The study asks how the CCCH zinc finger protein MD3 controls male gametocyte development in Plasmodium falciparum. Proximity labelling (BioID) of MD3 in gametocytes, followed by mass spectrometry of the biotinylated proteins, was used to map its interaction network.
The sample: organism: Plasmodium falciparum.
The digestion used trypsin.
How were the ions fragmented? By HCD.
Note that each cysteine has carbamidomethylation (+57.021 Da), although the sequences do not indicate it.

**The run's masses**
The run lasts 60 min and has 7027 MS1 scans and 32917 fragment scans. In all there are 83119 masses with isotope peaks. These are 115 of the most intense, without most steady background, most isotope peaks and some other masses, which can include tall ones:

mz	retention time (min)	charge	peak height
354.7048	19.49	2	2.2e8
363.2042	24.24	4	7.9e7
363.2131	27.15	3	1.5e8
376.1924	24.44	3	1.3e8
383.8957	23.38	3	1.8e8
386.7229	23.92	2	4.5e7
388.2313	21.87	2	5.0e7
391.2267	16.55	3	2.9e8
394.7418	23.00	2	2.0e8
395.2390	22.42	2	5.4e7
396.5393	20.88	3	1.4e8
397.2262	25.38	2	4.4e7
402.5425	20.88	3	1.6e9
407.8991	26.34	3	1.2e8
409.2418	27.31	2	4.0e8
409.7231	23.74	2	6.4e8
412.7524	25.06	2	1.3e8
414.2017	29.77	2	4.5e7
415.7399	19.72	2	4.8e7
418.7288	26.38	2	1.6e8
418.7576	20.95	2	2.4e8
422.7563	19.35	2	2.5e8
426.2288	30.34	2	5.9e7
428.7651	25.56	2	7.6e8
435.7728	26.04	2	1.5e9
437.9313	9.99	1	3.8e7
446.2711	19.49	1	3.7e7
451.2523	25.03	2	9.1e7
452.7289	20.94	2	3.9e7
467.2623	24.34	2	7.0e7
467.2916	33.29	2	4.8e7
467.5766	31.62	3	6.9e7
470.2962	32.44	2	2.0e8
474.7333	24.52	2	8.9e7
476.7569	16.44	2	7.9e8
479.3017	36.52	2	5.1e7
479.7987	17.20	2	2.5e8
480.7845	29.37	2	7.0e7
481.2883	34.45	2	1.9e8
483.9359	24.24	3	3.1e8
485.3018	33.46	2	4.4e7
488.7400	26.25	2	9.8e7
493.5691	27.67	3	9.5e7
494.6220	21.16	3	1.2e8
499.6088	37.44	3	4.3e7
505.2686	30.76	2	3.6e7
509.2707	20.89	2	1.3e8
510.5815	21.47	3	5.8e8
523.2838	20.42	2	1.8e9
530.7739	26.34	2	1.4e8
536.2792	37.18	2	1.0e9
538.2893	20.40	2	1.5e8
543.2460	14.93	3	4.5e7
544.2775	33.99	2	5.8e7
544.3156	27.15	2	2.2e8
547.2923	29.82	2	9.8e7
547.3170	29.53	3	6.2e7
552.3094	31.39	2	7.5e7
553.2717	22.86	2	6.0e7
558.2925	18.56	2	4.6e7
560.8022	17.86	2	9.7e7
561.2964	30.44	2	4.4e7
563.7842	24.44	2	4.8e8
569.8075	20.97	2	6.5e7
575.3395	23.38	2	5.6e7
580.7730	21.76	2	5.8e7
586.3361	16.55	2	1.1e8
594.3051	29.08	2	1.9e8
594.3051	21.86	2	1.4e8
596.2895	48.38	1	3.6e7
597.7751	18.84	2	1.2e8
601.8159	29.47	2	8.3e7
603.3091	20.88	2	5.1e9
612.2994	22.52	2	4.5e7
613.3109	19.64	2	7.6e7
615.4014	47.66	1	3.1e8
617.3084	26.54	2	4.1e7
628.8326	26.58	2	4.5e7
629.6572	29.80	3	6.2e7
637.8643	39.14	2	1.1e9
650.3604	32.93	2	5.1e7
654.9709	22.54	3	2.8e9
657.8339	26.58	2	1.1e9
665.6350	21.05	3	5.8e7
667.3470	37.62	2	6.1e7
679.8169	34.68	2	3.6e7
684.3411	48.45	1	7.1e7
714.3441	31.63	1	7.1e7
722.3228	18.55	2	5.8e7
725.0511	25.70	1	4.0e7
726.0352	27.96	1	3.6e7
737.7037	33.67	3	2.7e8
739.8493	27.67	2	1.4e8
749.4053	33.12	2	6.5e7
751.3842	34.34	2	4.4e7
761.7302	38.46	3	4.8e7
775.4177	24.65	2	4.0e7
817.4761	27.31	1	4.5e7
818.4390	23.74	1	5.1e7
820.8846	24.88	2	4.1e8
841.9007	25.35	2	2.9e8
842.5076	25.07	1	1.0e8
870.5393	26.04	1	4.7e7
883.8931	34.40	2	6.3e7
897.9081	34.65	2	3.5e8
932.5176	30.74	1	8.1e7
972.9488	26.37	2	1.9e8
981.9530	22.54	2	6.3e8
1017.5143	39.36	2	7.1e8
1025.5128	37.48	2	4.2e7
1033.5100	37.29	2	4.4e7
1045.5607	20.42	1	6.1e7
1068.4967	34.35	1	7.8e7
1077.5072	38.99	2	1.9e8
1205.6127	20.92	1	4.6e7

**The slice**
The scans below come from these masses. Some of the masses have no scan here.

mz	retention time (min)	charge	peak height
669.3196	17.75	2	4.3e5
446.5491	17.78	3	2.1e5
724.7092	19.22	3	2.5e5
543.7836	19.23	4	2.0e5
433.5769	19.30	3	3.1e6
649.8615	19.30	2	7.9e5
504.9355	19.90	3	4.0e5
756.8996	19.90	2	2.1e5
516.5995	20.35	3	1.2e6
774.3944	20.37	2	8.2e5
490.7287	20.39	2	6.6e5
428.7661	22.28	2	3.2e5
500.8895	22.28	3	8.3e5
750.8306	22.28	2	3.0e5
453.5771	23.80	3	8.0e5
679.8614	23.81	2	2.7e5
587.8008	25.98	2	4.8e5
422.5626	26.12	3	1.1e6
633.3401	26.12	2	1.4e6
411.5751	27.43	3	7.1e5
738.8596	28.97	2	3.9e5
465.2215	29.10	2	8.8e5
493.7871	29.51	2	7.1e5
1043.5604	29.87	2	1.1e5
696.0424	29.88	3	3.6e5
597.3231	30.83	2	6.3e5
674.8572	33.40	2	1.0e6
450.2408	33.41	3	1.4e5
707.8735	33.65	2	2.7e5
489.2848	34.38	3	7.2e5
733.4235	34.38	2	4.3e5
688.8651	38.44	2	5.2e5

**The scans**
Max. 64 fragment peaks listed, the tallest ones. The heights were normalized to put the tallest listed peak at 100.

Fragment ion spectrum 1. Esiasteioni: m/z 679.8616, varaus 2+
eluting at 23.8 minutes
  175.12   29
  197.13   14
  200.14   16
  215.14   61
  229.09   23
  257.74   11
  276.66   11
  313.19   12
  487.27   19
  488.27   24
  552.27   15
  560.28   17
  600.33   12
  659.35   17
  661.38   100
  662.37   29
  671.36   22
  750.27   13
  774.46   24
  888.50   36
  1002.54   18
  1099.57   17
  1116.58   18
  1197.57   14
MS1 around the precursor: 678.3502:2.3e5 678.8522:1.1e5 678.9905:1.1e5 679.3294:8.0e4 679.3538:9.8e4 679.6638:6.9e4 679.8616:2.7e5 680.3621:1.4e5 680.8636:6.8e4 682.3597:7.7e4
Interpretation: EINNNLPFNKR [99%]
Matched peaks:
- y1, 175.12
- a2, 215.14
- NN internal, 229.09
- PFNK internal, 487.27
- y5, 661.38
- y6, 774.46
- y7, 888.50
- y8, 1002.54
- y9-NH3, 1099.57
- y9, 1116.58

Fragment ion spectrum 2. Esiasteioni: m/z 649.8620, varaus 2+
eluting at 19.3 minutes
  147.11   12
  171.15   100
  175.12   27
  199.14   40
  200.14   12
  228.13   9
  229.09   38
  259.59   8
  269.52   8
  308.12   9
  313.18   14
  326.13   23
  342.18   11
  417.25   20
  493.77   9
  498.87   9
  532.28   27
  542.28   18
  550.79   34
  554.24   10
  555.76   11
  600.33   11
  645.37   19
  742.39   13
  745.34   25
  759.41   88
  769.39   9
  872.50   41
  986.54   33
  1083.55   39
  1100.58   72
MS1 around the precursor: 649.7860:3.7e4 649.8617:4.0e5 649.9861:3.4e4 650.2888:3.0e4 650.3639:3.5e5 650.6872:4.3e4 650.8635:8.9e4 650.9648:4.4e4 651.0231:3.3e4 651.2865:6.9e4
Interpretation: VVNNLNIDNKR [99%]
Matched peaks:
- a2, 171.15
- y1, 175.12
- b2, 199.14
- NL-CO internal, 200.14
- NL internal, 228.13
- NN internal, 229.09
- b3, 313.18
- NNL internal, 342.18
- y3, 417.25
- y8^2+, 493.77
- y4, 532.28
- y9-NH3^2+, 542.28
- y9^2+, 550.79
- y10^2+, 600.33
- y5, 645.37
- y6-NH3, 742.39
- y6, 759.41
- y7, 872.50
- y8, 986.54
- y9-NH3, 1083.55
- y9, 1100.58

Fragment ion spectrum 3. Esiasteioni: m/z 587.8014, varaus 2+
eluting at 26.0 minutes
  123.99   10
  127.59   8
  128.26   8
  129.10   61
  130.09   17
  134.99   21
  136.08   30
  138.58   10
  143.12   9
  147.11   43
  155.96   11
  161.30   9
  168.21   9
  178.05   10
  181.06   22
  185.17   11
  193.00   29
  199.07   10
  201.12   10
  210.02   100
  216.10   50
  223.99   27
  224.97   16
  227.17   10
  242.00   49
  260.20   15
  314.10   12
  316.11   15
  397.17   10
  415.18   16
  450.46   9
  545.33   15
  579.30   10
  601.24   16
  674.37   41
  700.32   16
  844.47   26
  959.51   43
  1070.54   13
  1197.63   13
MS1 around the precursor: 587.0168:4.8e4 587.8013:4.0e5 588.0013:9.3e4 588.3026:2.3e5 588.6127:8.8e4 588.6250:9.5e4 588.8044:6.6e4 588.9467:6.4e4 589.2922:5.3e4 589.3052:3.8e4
Interpretation: SQDGIEADVIK [99%]
Matched peaks:
- y1-H2O, 129.10
- y1-NH3, 130.09
- y1, 147.11
- b2-NH3, 199.07
- b2, 216.10
- y2, 260.20
- b3-NH3, 314.10
- EAD internal, 316.11
- DGIE internal, 415.18
- y5, 545.33
- y6, 674.37
- y8, 844.47
- y9, 959.51
- y10-NH3, 1070.54

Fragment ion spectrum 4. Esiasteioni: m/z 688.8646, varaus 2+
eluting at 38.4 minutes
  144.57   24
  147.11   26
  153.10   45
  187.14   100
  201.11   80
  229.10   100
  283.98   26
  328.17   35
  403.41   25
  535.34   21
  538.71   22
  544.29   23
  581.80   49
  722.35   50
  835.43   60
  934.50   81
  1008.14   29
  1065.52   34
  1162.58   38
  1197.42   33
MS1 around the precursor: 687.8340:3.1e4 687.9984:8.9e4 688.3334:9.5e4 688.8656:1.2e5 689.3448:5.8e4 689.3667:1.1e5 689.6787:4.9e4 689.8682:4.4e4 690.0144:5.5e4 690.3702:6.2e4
Interpretation: TIPMVINAFNEK [99%]
Matched peaks:
- y1, 147.11
- a2, 187.14
- PM-CO internal, 201.11
- PM internal, 229.10
- PMV internal, 328.17
- y10^2+, 581.80
- y6, 722.35
- y7, 835.43
- y8, 934.50
- y9, 1065.52
- y10, 1162.58

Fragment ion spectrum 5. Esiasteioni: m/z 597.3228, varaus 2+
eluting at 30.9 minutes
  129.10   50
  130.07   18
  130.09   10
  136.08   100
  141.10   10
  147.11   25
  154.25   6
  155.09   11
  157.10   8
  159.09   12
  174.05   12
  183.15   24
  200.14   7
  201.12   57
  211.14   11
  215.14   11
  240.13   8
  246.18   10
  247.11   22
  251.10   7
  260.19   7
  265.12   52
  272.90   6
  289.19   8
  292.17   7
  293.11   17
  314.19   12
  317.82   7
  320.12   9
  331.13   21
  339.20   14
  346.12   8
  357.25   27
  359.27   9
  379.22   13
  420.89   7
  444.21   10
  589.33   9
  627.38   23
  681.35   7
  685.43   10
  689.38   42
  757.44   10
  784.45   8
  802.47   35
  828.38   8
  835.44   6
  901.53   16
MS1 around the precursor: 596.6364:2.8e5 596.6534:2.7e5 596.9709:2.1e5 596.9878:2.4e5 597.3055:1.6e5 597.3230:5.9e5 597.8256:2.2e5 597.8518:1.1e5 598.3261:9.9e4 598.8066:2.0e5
Interpretation: EYVITNDLVK [95%]
Matched peaks:
- y1-H2O, 129.10
- y1-NH3, 130.09
- imm(Y), 136.08
- y1, 147.11
- y2, 246.18
- a2, 265.12
- b2, 293.11
- TND internal, 331.13
- y3, 359.27
- ITND internal, 444.21
- y6, 689.38
- y7-H2O, 784.45
- y7, 802.47
- y8, 901.53

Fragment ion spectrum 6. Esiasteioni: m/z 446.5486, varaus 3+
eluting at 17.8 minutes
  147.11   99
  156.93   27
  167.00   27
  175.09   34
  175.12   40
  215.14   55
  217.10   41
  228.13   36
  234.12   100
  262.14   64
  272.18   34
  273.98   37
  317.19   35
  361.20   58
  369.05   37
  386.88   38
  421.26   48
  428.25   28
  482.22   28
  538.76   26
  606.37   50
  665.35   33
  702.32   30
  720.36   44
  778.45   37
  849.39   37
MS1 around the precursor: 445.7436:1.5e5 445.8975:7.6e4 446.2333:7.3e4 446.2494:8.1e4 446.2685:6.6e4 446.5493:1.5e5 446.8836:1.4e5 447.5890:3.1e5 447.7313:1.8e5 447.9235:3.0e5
Interpretation: NFINETNKDDK [99%]
Matched peaks:
- y1, 147.11
- a2, 234.12
- y2, 262.14
- y8^2+, 482.22
- b9^2+, 538.76
- b6-NH3, 702.32
- y6, 720.36
- y7, 849.39

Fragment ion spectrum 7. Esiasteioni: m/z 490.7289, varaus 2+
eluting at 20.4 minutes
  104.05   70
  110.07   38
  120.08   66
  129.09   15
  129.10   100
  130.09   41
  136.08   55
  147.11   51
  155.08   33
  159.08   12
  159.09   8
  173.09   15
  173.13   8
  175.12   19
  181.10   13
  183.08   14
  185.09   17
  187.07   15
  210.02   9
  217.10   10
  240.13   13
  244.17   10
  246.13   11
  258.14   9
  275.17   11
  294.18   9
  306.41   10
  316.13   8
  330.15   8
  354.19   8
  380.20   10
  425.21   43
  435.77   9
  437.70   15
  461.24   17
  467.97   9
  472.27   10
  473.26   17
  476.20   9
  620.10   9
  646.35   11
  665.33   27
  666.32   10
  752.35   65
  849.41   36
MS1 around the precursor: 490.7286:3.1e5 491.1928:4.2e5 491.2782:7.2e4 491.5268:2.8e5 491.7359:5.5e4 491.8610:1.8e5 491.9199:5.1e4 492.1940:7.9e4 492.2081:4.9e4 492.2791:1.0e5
Interpretation: MPSGFGEQK [99%]
Matched peaks:
- imm(M), 104.05
- imm(F), 120.08
- y1-H2O, 129.10
- y1-NH3, 130.09
- y1, 147.11
- GE-CO internal, 159.08
- PS internal, 185.09
- GE internal, 187.07
- y2-NH3, 258.14
- y2, 275.17
- b3, 316.13
- y8^2+, 425.21
- y4, 461.24
- y6, 665.33
- y7, 752.35
- y8, 849.41

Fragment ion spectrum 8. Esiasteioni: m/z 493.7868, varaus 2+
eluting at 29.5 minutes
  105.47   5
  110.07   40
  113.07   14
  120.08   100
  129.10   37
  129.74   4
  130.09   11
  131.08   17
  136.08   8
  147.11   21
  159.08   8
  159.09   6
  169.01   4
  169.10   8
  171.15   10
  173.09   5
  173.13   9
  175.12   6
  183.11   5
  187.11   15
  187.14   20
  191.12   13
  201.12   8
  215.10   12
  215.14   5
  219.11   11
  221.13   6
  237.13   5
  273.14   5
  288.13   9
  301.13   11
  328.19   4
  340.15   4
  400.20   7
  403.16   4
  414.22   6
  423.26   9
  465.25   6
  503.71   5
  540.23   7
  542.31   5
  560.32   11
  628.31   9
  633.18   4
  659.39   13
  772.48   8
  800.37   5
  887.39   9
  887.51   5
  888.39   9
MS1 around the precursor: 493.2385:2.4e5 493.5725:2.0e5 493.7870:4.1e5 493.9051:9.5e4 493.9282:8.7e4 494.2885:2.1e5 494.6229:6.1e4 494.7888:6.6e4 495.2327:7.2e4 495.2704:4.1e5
Interpretation: VDIVHYLK [99%]
Matched peaks:
- imm(H), 110.07
- y1-H2O, 129.10
- y1-NH3, 130.09
- imm(Y), 136.08
- y1, 147.11
- a2, 187.11
- b2, 215.10
- b3, 328.19
- VHY internal, 400.20
- HYL internal, 414.22
- y3, 423.26
- DIVH internal, 465.25
- y4-H2O, 542.31
- y4, 560.32
- y5, 659.39
- y6, 772.48
- y7, 887.51

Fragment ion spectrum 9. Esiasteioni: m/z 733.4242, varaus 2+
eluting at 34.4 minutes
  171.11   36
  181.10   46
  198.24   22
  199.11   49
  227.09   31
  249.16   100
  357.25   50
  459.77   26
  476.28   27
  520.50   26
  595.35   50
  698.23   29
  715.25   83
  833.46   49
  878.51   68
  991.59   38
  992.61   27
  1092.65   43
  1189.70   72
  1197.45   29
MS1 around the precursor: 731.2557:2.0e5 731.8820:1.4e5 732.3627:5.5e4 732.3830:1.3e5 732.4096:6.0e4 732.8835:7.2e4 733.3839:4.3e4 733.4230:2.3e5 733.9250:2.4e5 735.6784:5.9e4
Interpretation: YIPTLGVEVHPLK [90%]
Matched peaks:
- LG internal, 171.11
- PT-H2O internal, 181.10
- PT internal, 199.11
- a2, 249.16
- y3, 357.25
- y11^2+, 595.35
- y8, 878.51
- y9, 991.59
- y10, 1092.65
- y11, 1189.70

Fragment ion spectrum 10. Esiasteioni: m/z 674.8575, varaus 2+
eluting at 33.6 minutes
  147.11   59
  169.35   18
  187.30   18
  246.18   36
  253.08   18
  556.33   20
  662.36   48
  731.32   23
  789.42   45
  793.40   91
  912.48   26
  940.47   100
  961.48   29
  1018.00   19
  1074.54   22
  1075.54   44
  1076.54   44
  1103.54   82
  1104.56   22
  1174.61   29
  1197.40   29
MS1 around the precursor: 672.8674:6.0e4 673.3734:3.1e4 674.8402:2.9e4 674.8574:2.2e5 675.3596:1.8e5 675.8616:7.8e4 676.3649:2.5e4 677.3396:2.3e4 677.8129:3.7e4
Interpretation: RALSAYMFYVK [99%]
Matched peaks:
- y1, 147.11
- y2, 246.18
- b6, 662.36
- b7, 793.40
- a8, 912.48
- b8, 940.47
- a9, 1075.54
- a9 isotope, 1076.54
- b9, 1103.54

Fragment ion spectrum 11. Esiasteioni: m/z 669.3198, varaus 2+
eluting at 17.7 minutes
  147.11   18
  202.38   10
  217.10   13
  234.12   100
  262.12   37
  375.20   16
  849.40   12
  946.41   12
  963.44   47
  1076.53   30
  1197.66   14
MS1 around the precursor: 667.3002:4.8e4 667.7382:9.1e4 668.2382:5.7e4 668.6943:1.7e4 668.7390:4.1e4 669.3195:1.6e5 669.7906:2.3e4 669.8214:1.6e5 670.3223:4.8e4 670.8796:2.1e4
Interpretation: NFINETNKDDK [90%]
Matched peaks:
- y1, 147.11
- a2, 234.12
- b2, 262.12
- b3, 375.20
- y7, 849.40
- y8-NH3, 946.41
- y8, 963.44
- y9, 1076.53

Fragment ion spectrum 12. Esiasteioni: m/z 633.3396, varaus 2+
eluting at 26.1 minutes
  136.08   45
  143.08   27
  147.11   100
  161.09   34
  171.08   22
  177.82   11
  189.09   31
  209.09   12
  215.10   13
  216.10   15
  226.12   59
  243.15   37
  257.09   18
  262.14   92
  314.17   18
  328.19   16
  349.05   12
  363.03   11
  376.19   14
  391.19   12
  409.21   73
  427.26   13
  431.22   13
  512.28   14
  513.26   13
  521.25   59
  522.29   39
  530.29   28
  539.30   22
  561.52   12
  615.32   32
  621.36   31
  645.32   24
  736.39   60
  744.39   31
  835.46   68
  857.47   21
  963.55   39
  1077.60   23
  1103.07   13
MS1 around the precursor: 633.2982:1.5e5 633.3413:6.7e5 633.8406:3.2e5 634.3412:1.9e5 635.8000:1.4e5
Interpretation: STNKVDVIFDK [99%]
Matched peaks:
- y1, 147.11
- a2, 161.09
- b2-H2O, 171.08
- b2, 189.09
- VD internal, 215.10
- TN internal, 216.10
- NK internal, 243.15
- y2, 262.14
- VDV internal, 314.17
- DVI internal, 328.19
- IFD internal, 376.19
- y3-H2O, 391.19
- y3, 409.21
- b4, 431.22
- b5-H2O, 512.28
- b5-NH3, 513.26
- y4, 522.29
- b5, 530.29
- y9^2+, 539.30
- y5, 621.36
- b6, 645.32
- y6, 736.39
- b7, 744.39
- y7, 835.46
- b8, 857.47
- y8, 963.55
- y9, 1077.60

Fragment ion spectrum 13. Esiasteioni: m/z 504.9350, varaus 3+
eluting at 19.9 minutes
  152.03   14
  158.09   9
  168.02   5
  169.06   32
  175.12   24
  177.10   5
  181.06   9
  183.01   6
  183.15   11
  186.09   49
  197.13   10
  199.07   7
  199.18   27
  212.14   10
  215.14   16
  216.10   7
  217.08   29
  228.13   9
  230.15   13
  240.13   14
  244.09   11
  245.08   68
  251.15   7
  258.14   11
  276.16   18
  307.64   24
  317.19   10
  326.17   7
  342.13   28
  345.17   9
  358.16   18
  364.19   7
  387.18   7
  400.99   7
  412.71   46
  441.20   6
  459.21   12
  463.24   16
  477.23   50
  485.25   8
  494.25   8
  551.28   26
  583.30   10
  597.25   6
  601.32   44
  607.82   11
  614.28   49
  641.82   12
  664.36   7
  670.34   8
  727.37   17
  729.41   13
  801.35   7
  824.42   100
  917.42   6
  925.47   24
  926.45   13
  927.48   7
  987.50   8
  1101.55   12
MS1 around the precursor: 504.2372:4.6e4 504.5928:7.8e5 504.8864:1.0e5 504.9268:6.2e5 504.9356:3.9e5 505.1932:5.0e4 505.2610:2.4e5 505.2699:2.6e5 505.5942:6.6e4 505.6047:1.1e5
Interpretation: GQLINEEKPVEEK [99%]
Matched peaks:
- a2, 158.09
- b2-NH3, 169.06
- b2, 186.09
- y2-H2O, 258.14
- y2, 276.16
- PVE internal, 326.17
- VEE internal, 358.16
- y3-H2O, 387.18
- y8-H2O^2+, 485.25
- y8^2+, 494.25
- y9^2+, 551.28
- y5, 601.32
- y10^2+, 607.82
- y11^2+, 664.36
- y6, 729.41
- y8, 987.50
- y9, 1101.55
Likely interfering peptide: TKDELTPLHCAAR/3 at m/z 504.59, with y1 175.12, b2 230.15, y3 317.19, b3 345.17, y4 477.23, y5 614.28, y6 727.37, y7 824.42

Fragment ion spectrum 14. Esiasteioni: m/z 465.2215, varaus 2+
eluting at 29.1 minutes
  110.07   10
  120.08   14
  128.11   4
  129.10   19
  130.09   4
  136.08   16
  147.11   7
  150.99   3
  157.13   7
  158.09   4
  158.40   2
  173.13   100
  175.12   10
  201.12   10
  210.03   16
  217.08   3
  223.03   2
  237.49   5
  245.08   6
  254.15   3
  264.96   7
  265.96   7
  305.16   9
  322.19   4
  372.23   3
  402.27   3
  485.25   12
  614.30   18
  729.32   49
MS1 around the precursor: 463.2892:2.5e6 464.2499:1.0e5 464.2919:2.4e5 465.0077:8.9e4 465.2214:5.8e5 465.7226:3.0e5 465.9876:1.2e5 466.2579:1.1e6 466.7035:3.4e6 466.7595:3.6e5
Interpretation: SLDEYFR [95%]
Matched peaks:
- imm(F), 120.08
- imm(Y), 136.08
- y1-NH3, 158.09
- a2, 173.13
- y1, 175.12
- b2, 201.12
- DE-CO internal, 217.08
- DE internal, 245.08
- y2-NH3, 305.16
- y2, 322.19
- y3, 485.25
- y4, 614.30
- y5, 729.32

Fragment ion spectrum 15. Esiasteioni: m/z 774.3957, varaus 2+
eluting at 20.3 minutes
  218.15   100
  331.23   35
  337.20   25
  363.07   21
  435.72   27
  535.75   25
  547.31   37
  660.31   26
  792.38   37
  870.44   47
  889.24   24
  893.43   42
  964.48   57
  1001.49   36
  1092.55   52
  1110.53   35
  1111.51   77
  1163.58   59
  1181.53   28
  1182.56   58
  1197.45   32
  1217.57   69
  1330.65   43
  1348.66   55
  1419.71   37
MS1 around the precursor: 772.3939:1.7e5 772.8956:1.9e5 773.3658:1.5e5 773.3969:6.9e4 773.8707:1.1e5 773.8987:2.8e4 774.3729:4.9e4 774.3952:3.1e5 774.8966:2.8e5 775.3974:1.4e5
Interpretation: KAGGAAGAATGGMSEIAK [99%]
Matched peaks:
- y2, 218.15
- y3, 331.23
- b12^2+, 435.72
- b14-H2O^2+, 535.75
- y5, 547.31
- y8, 792.38
- b12, 870.44
- y9, 893.43
- y10, 964.48
- b13, 1001.49
- y12, 1092.55
- y13, 1163.58
- b15, 1217.57
- b16, 1330.65
- y16, 1348.66
- y17, 1419.71

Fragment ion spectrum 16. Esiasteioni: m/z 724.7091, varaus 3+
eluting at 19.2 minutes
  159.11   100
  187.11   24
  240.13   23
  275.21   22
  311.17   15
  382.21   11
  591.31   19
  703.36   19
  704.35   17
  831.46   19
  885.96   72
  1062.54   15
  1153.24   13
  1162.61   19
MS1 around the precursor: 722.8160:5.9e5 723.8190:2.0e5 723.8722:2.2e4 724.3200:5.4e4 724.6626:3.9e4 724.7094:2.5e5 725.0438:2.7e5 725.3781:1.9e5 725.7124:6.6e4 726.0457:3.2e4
Interpretation: SVGSAPAAAAQVTTEKPSEDKK [90%]
Matched peaks:
- a2, 159.11
- b2, 187.11
- APA internal, 240.13
- y2, 275.21
- APAA internal, 311.17
- PAAAA internal, 382.21
- y6, 703.36
- y7, 831.46
- y17^2+, 885.96
- y10, 1162.61

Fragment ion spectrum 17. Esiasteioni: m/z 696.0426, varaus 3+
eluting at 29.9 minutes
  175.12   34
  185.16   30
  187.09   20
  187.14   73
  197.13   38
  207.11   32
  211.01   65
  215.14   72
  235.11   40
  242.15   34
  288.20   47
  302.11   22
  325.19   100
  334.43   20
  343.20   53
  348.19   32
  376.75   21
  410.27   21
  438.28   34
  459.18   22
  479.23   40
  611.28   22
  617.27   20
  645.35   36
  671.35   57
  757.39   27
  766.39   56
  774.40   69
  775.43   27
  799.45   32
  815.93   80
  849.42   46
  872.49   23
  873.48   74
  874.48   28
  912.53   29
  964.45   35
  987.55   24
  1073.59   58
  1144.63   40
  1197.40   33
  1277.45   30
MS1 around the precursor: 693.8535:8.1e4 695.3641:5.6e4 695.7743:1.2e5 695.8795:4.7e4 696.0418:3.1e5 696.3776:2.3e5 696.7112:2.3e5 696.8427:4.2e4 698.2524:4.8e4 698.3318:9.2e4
Interpretation: GAITIVGGGDTASLVEQQNKK [90%]
Matched peaks:
- b3, 242.15
- b4-H2O, 325.19
- b4, 343.20
- b5-H2O, 438.28
- y6-NH3, 757.39
- y15^2+, 766.39
- y6, 774.40
- y16^2+, 815.93
- y7, 873.48
- y9, 1073.59
- y10, 1144.63

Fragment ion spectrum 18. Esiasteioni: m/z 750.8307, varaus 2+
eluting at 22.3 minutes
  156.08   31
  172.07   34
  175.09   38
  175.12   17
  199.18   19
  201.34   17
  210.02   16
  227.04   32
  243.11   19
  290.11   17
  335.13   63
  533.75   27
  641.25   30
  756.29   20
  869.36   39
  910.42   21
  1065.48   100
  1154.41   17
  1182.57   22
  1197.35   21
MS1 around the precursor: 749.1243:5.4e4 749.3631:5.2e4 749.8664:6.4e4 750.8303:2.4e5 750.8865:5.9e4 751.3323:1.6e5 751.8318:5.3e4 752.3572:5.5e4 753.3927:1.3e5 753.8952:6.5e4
Interpretation: NGYTPVLDCHTSH [99%]
Matched peaks:
- y1, 156.08
- b2, 172.07
- y2, 243.11
- b3, 335.13
- y5, 641.25
- y6, 756.29
- y7, 869.36
- y9, 1065.48

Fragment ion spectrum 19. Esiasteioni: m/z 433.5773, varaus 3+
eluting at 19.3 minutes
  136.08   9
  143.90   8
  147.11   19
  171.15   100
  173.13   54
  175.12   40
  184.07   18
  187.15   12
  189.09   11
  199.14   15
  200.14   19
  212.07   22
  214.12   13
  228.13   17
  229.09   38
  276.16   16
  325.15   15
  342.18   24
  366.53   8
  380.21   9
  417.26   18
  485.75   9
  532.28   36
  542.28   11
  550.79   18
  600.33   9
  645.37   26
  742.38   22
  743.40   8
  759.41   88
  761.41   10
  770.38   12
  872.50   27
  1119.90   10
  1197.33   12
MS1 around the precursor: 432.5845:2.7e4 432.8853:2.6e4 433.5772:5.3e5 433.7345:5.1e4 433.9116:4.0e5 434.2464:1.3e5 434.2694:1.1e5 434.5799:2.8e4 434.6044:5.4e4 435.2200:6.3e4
The same neutral mass as scan 2, at another charge and at about the same time. Shared peaks include that scan's y1, y3, y4, y5, y6, y7, y9^2+ and y10^2+.
Interpretation: VVNNLNIDNKR [99%]
Matched peaks:
- a2, 171.15
- y1, 175.12
- b2, 199.14
- NL-CO internal, 200.14
- VN internal, 214.12
- NL internal, 228.13
- NN internal, 229.09
- NNL internal, 342.18
- y6^2+, 380.21
- y3, 417.26
- y4, 532.28
- y9-NH3^2+, 542.28
- y9^2+, 550.79
- y10^2+, 600.33
- y5, 645.37
- y6-NH3, 742.38
- y6, 759.41
- y7, 872.50

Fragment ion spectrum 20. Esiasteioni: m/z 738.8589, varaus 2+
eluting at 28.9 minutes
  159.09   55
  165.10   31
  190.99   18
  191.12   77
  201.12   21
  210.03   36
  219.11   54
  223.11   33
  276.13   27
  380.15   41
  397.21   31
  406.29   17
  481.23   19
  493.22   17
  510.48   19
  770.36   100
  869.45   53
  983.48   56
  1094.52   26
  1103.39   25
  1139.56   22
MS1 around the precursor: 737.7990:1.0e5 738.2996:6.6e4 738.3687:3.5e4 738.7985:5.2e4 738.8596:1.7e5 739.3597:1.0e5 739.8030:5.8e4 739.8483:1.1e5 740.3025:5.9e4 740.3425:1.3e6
Interpretation: AFFQNVGNTTSYK [90%]
Matched peaks:
- a2, 191.12
- b2, 219.11
- FQ internal, 276.13
- y3, 397.21
- y4-NH3, 481.23
- y7, 770.36
- y8, 869.45
- y9, 983.48
- y10-NH3, 1094.52

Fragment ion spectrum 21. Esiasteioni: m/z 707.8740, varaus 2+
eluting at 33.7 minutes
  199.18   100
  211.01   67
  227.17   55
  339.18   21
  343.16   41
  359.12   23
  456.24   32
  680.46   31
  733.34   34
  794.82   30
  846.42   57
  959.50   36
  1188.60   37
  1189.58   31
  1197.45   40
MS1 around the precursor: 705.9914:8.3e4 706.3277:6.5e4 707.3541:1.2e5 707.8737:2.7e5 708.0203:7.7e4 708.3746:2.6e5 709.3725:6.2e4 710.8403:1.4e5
Interpretation: ILNDIINEDDIK [90%]
Matched peaks:
- a2, 199.18
- b2, 227.17
- LND internal, 343.16
- NED internal, 359.12
- b4, 456.24
- y6, 733.34
- y7, 846.42
- y8, 959.50

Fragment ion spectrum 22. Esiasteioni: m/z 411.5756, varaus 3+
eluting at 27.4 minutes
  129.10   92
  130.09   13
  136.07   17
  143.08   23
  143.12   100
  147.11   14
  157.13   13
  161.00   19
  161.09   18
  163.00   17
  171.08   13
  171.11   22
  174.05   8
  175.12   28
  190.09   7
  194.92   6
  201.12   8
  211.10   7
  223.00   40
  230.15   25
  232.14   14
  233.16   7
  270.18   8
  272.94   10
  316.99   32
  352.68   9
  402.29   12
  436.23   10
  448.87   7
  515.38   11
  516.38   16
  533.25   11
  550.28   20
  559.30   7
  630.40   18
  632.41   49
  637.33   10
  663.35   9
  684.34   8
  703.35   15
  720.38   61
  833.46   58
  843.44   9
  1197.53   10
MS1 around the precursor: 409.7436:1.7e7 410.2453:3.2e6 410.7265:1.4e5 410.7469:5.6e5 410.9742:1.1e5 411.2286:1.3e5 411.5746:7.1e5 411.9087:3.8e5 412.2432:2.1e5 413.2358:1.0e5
Interpretation: AVTKLGINGFGR [99%]
Matched peaks:
- a2, 143.12
- b2, 171.11
- y1, 175.12
- y2, 232.14
- y4, 436.23
- y5-NH3, 533.25
- y5, 550.28
- y7-NH3, 703.35
- y7, 720.38
- y8, 833.46

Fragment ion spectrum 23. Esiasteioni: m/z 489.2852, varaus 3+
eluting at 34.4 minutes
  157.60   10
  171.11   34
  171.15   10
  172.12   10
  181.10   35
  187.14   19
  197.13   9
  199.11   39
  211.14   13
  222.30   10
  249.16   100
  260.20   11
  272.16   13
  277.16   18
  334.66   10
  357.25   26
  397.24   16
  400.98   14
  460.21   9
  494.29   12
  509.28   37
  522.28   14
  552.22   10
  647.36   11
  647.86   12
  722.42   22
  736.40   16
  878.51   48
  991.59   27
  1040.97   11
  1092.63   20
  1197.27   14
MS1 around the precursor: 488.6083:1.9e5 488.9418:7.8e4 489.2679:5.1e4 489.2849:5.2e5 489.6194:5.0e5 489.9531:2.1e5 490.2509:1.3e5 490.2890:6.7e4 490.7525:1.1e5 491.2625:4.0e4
Same neutral mass as scan 9, at another charge and at about the same time. Shared peaks include scan 9's y3, y8, y9 and y10.
Interpretation: YIPTLGVEVHPLK [99%]
Matched peaks:
- LG internal, 171.11
- PT-H2O internal, 181.10
- PT internal, 199.11
- IP internal, 211.14
- a2, 249.16
- y2, 260.20
- TLG internal, 272.16
- b2, 277.16
- y3, 357.25
- y11^3+, 397.24
- y6, 722.42
- y8, 878.51
- y9, 991.59
- y10, 1092.63

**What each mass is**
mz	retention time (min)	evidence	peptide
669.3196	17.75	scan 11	NFINETNKDDK
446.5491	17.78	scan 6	NFINETNKDDK
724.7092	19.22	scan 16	SVGSAPAAAAQVTTEKPSEDKK
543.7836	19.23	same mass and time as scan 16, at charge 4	SVGSAPAAAAQVTTEKPSEDKK
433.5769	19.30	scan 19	VVNNLNIDNKR
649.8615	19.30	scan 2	VVNNLNIDNKR
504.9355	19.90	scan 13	GQLINEEKPVEEK
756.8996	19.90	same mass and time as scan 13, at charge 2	GQLINEEKPVEEK
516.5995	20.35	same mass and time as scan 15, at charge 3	KAGGAAGAATGGMSEIAK
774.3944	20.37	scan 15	KAGGAAGAATGGMSEIAK
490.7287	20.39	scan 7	MPSGFGEQK
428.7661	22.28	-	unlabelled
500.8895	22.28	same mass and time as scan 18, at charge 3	NGYTPVLDCHTSH
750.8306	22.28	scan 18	NGYTPVLDCHTSH
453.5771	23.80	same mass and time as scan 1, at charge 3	EINNNLPFNKR
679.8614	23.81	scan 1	EINNNLPFNKR
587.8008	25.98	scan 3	SQDGIEADVIK
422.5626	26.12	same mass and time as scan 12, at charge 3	STNKVDVIFDK
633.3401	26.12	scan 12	STNKVDVIFDK
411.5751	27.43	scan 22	AVTKLGINGFGR
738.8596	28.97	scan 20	AFFQNVGNTTSYK
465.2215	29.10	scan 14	SLDEYFR
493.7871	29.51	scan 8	VDIVHYLK
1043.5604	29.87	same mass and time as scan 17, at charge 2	GAITIVGGGDTASLVEQQNKK
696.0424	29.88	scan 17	GAITIVGGGDTASLVEQQNKK
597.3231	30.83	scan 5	EYVITNDLVK
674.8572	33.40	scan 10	RALSAYMFYVK
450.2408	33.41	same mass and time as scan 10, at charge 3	RALSAYMFYVK
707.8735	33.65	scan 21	ILNDIINEDDIK
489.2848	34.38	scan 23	YIPTLGVEVHPLK
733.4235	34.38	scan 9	YIPTLGVEVHPLK
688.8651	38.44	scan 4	TIPMVINAFNEK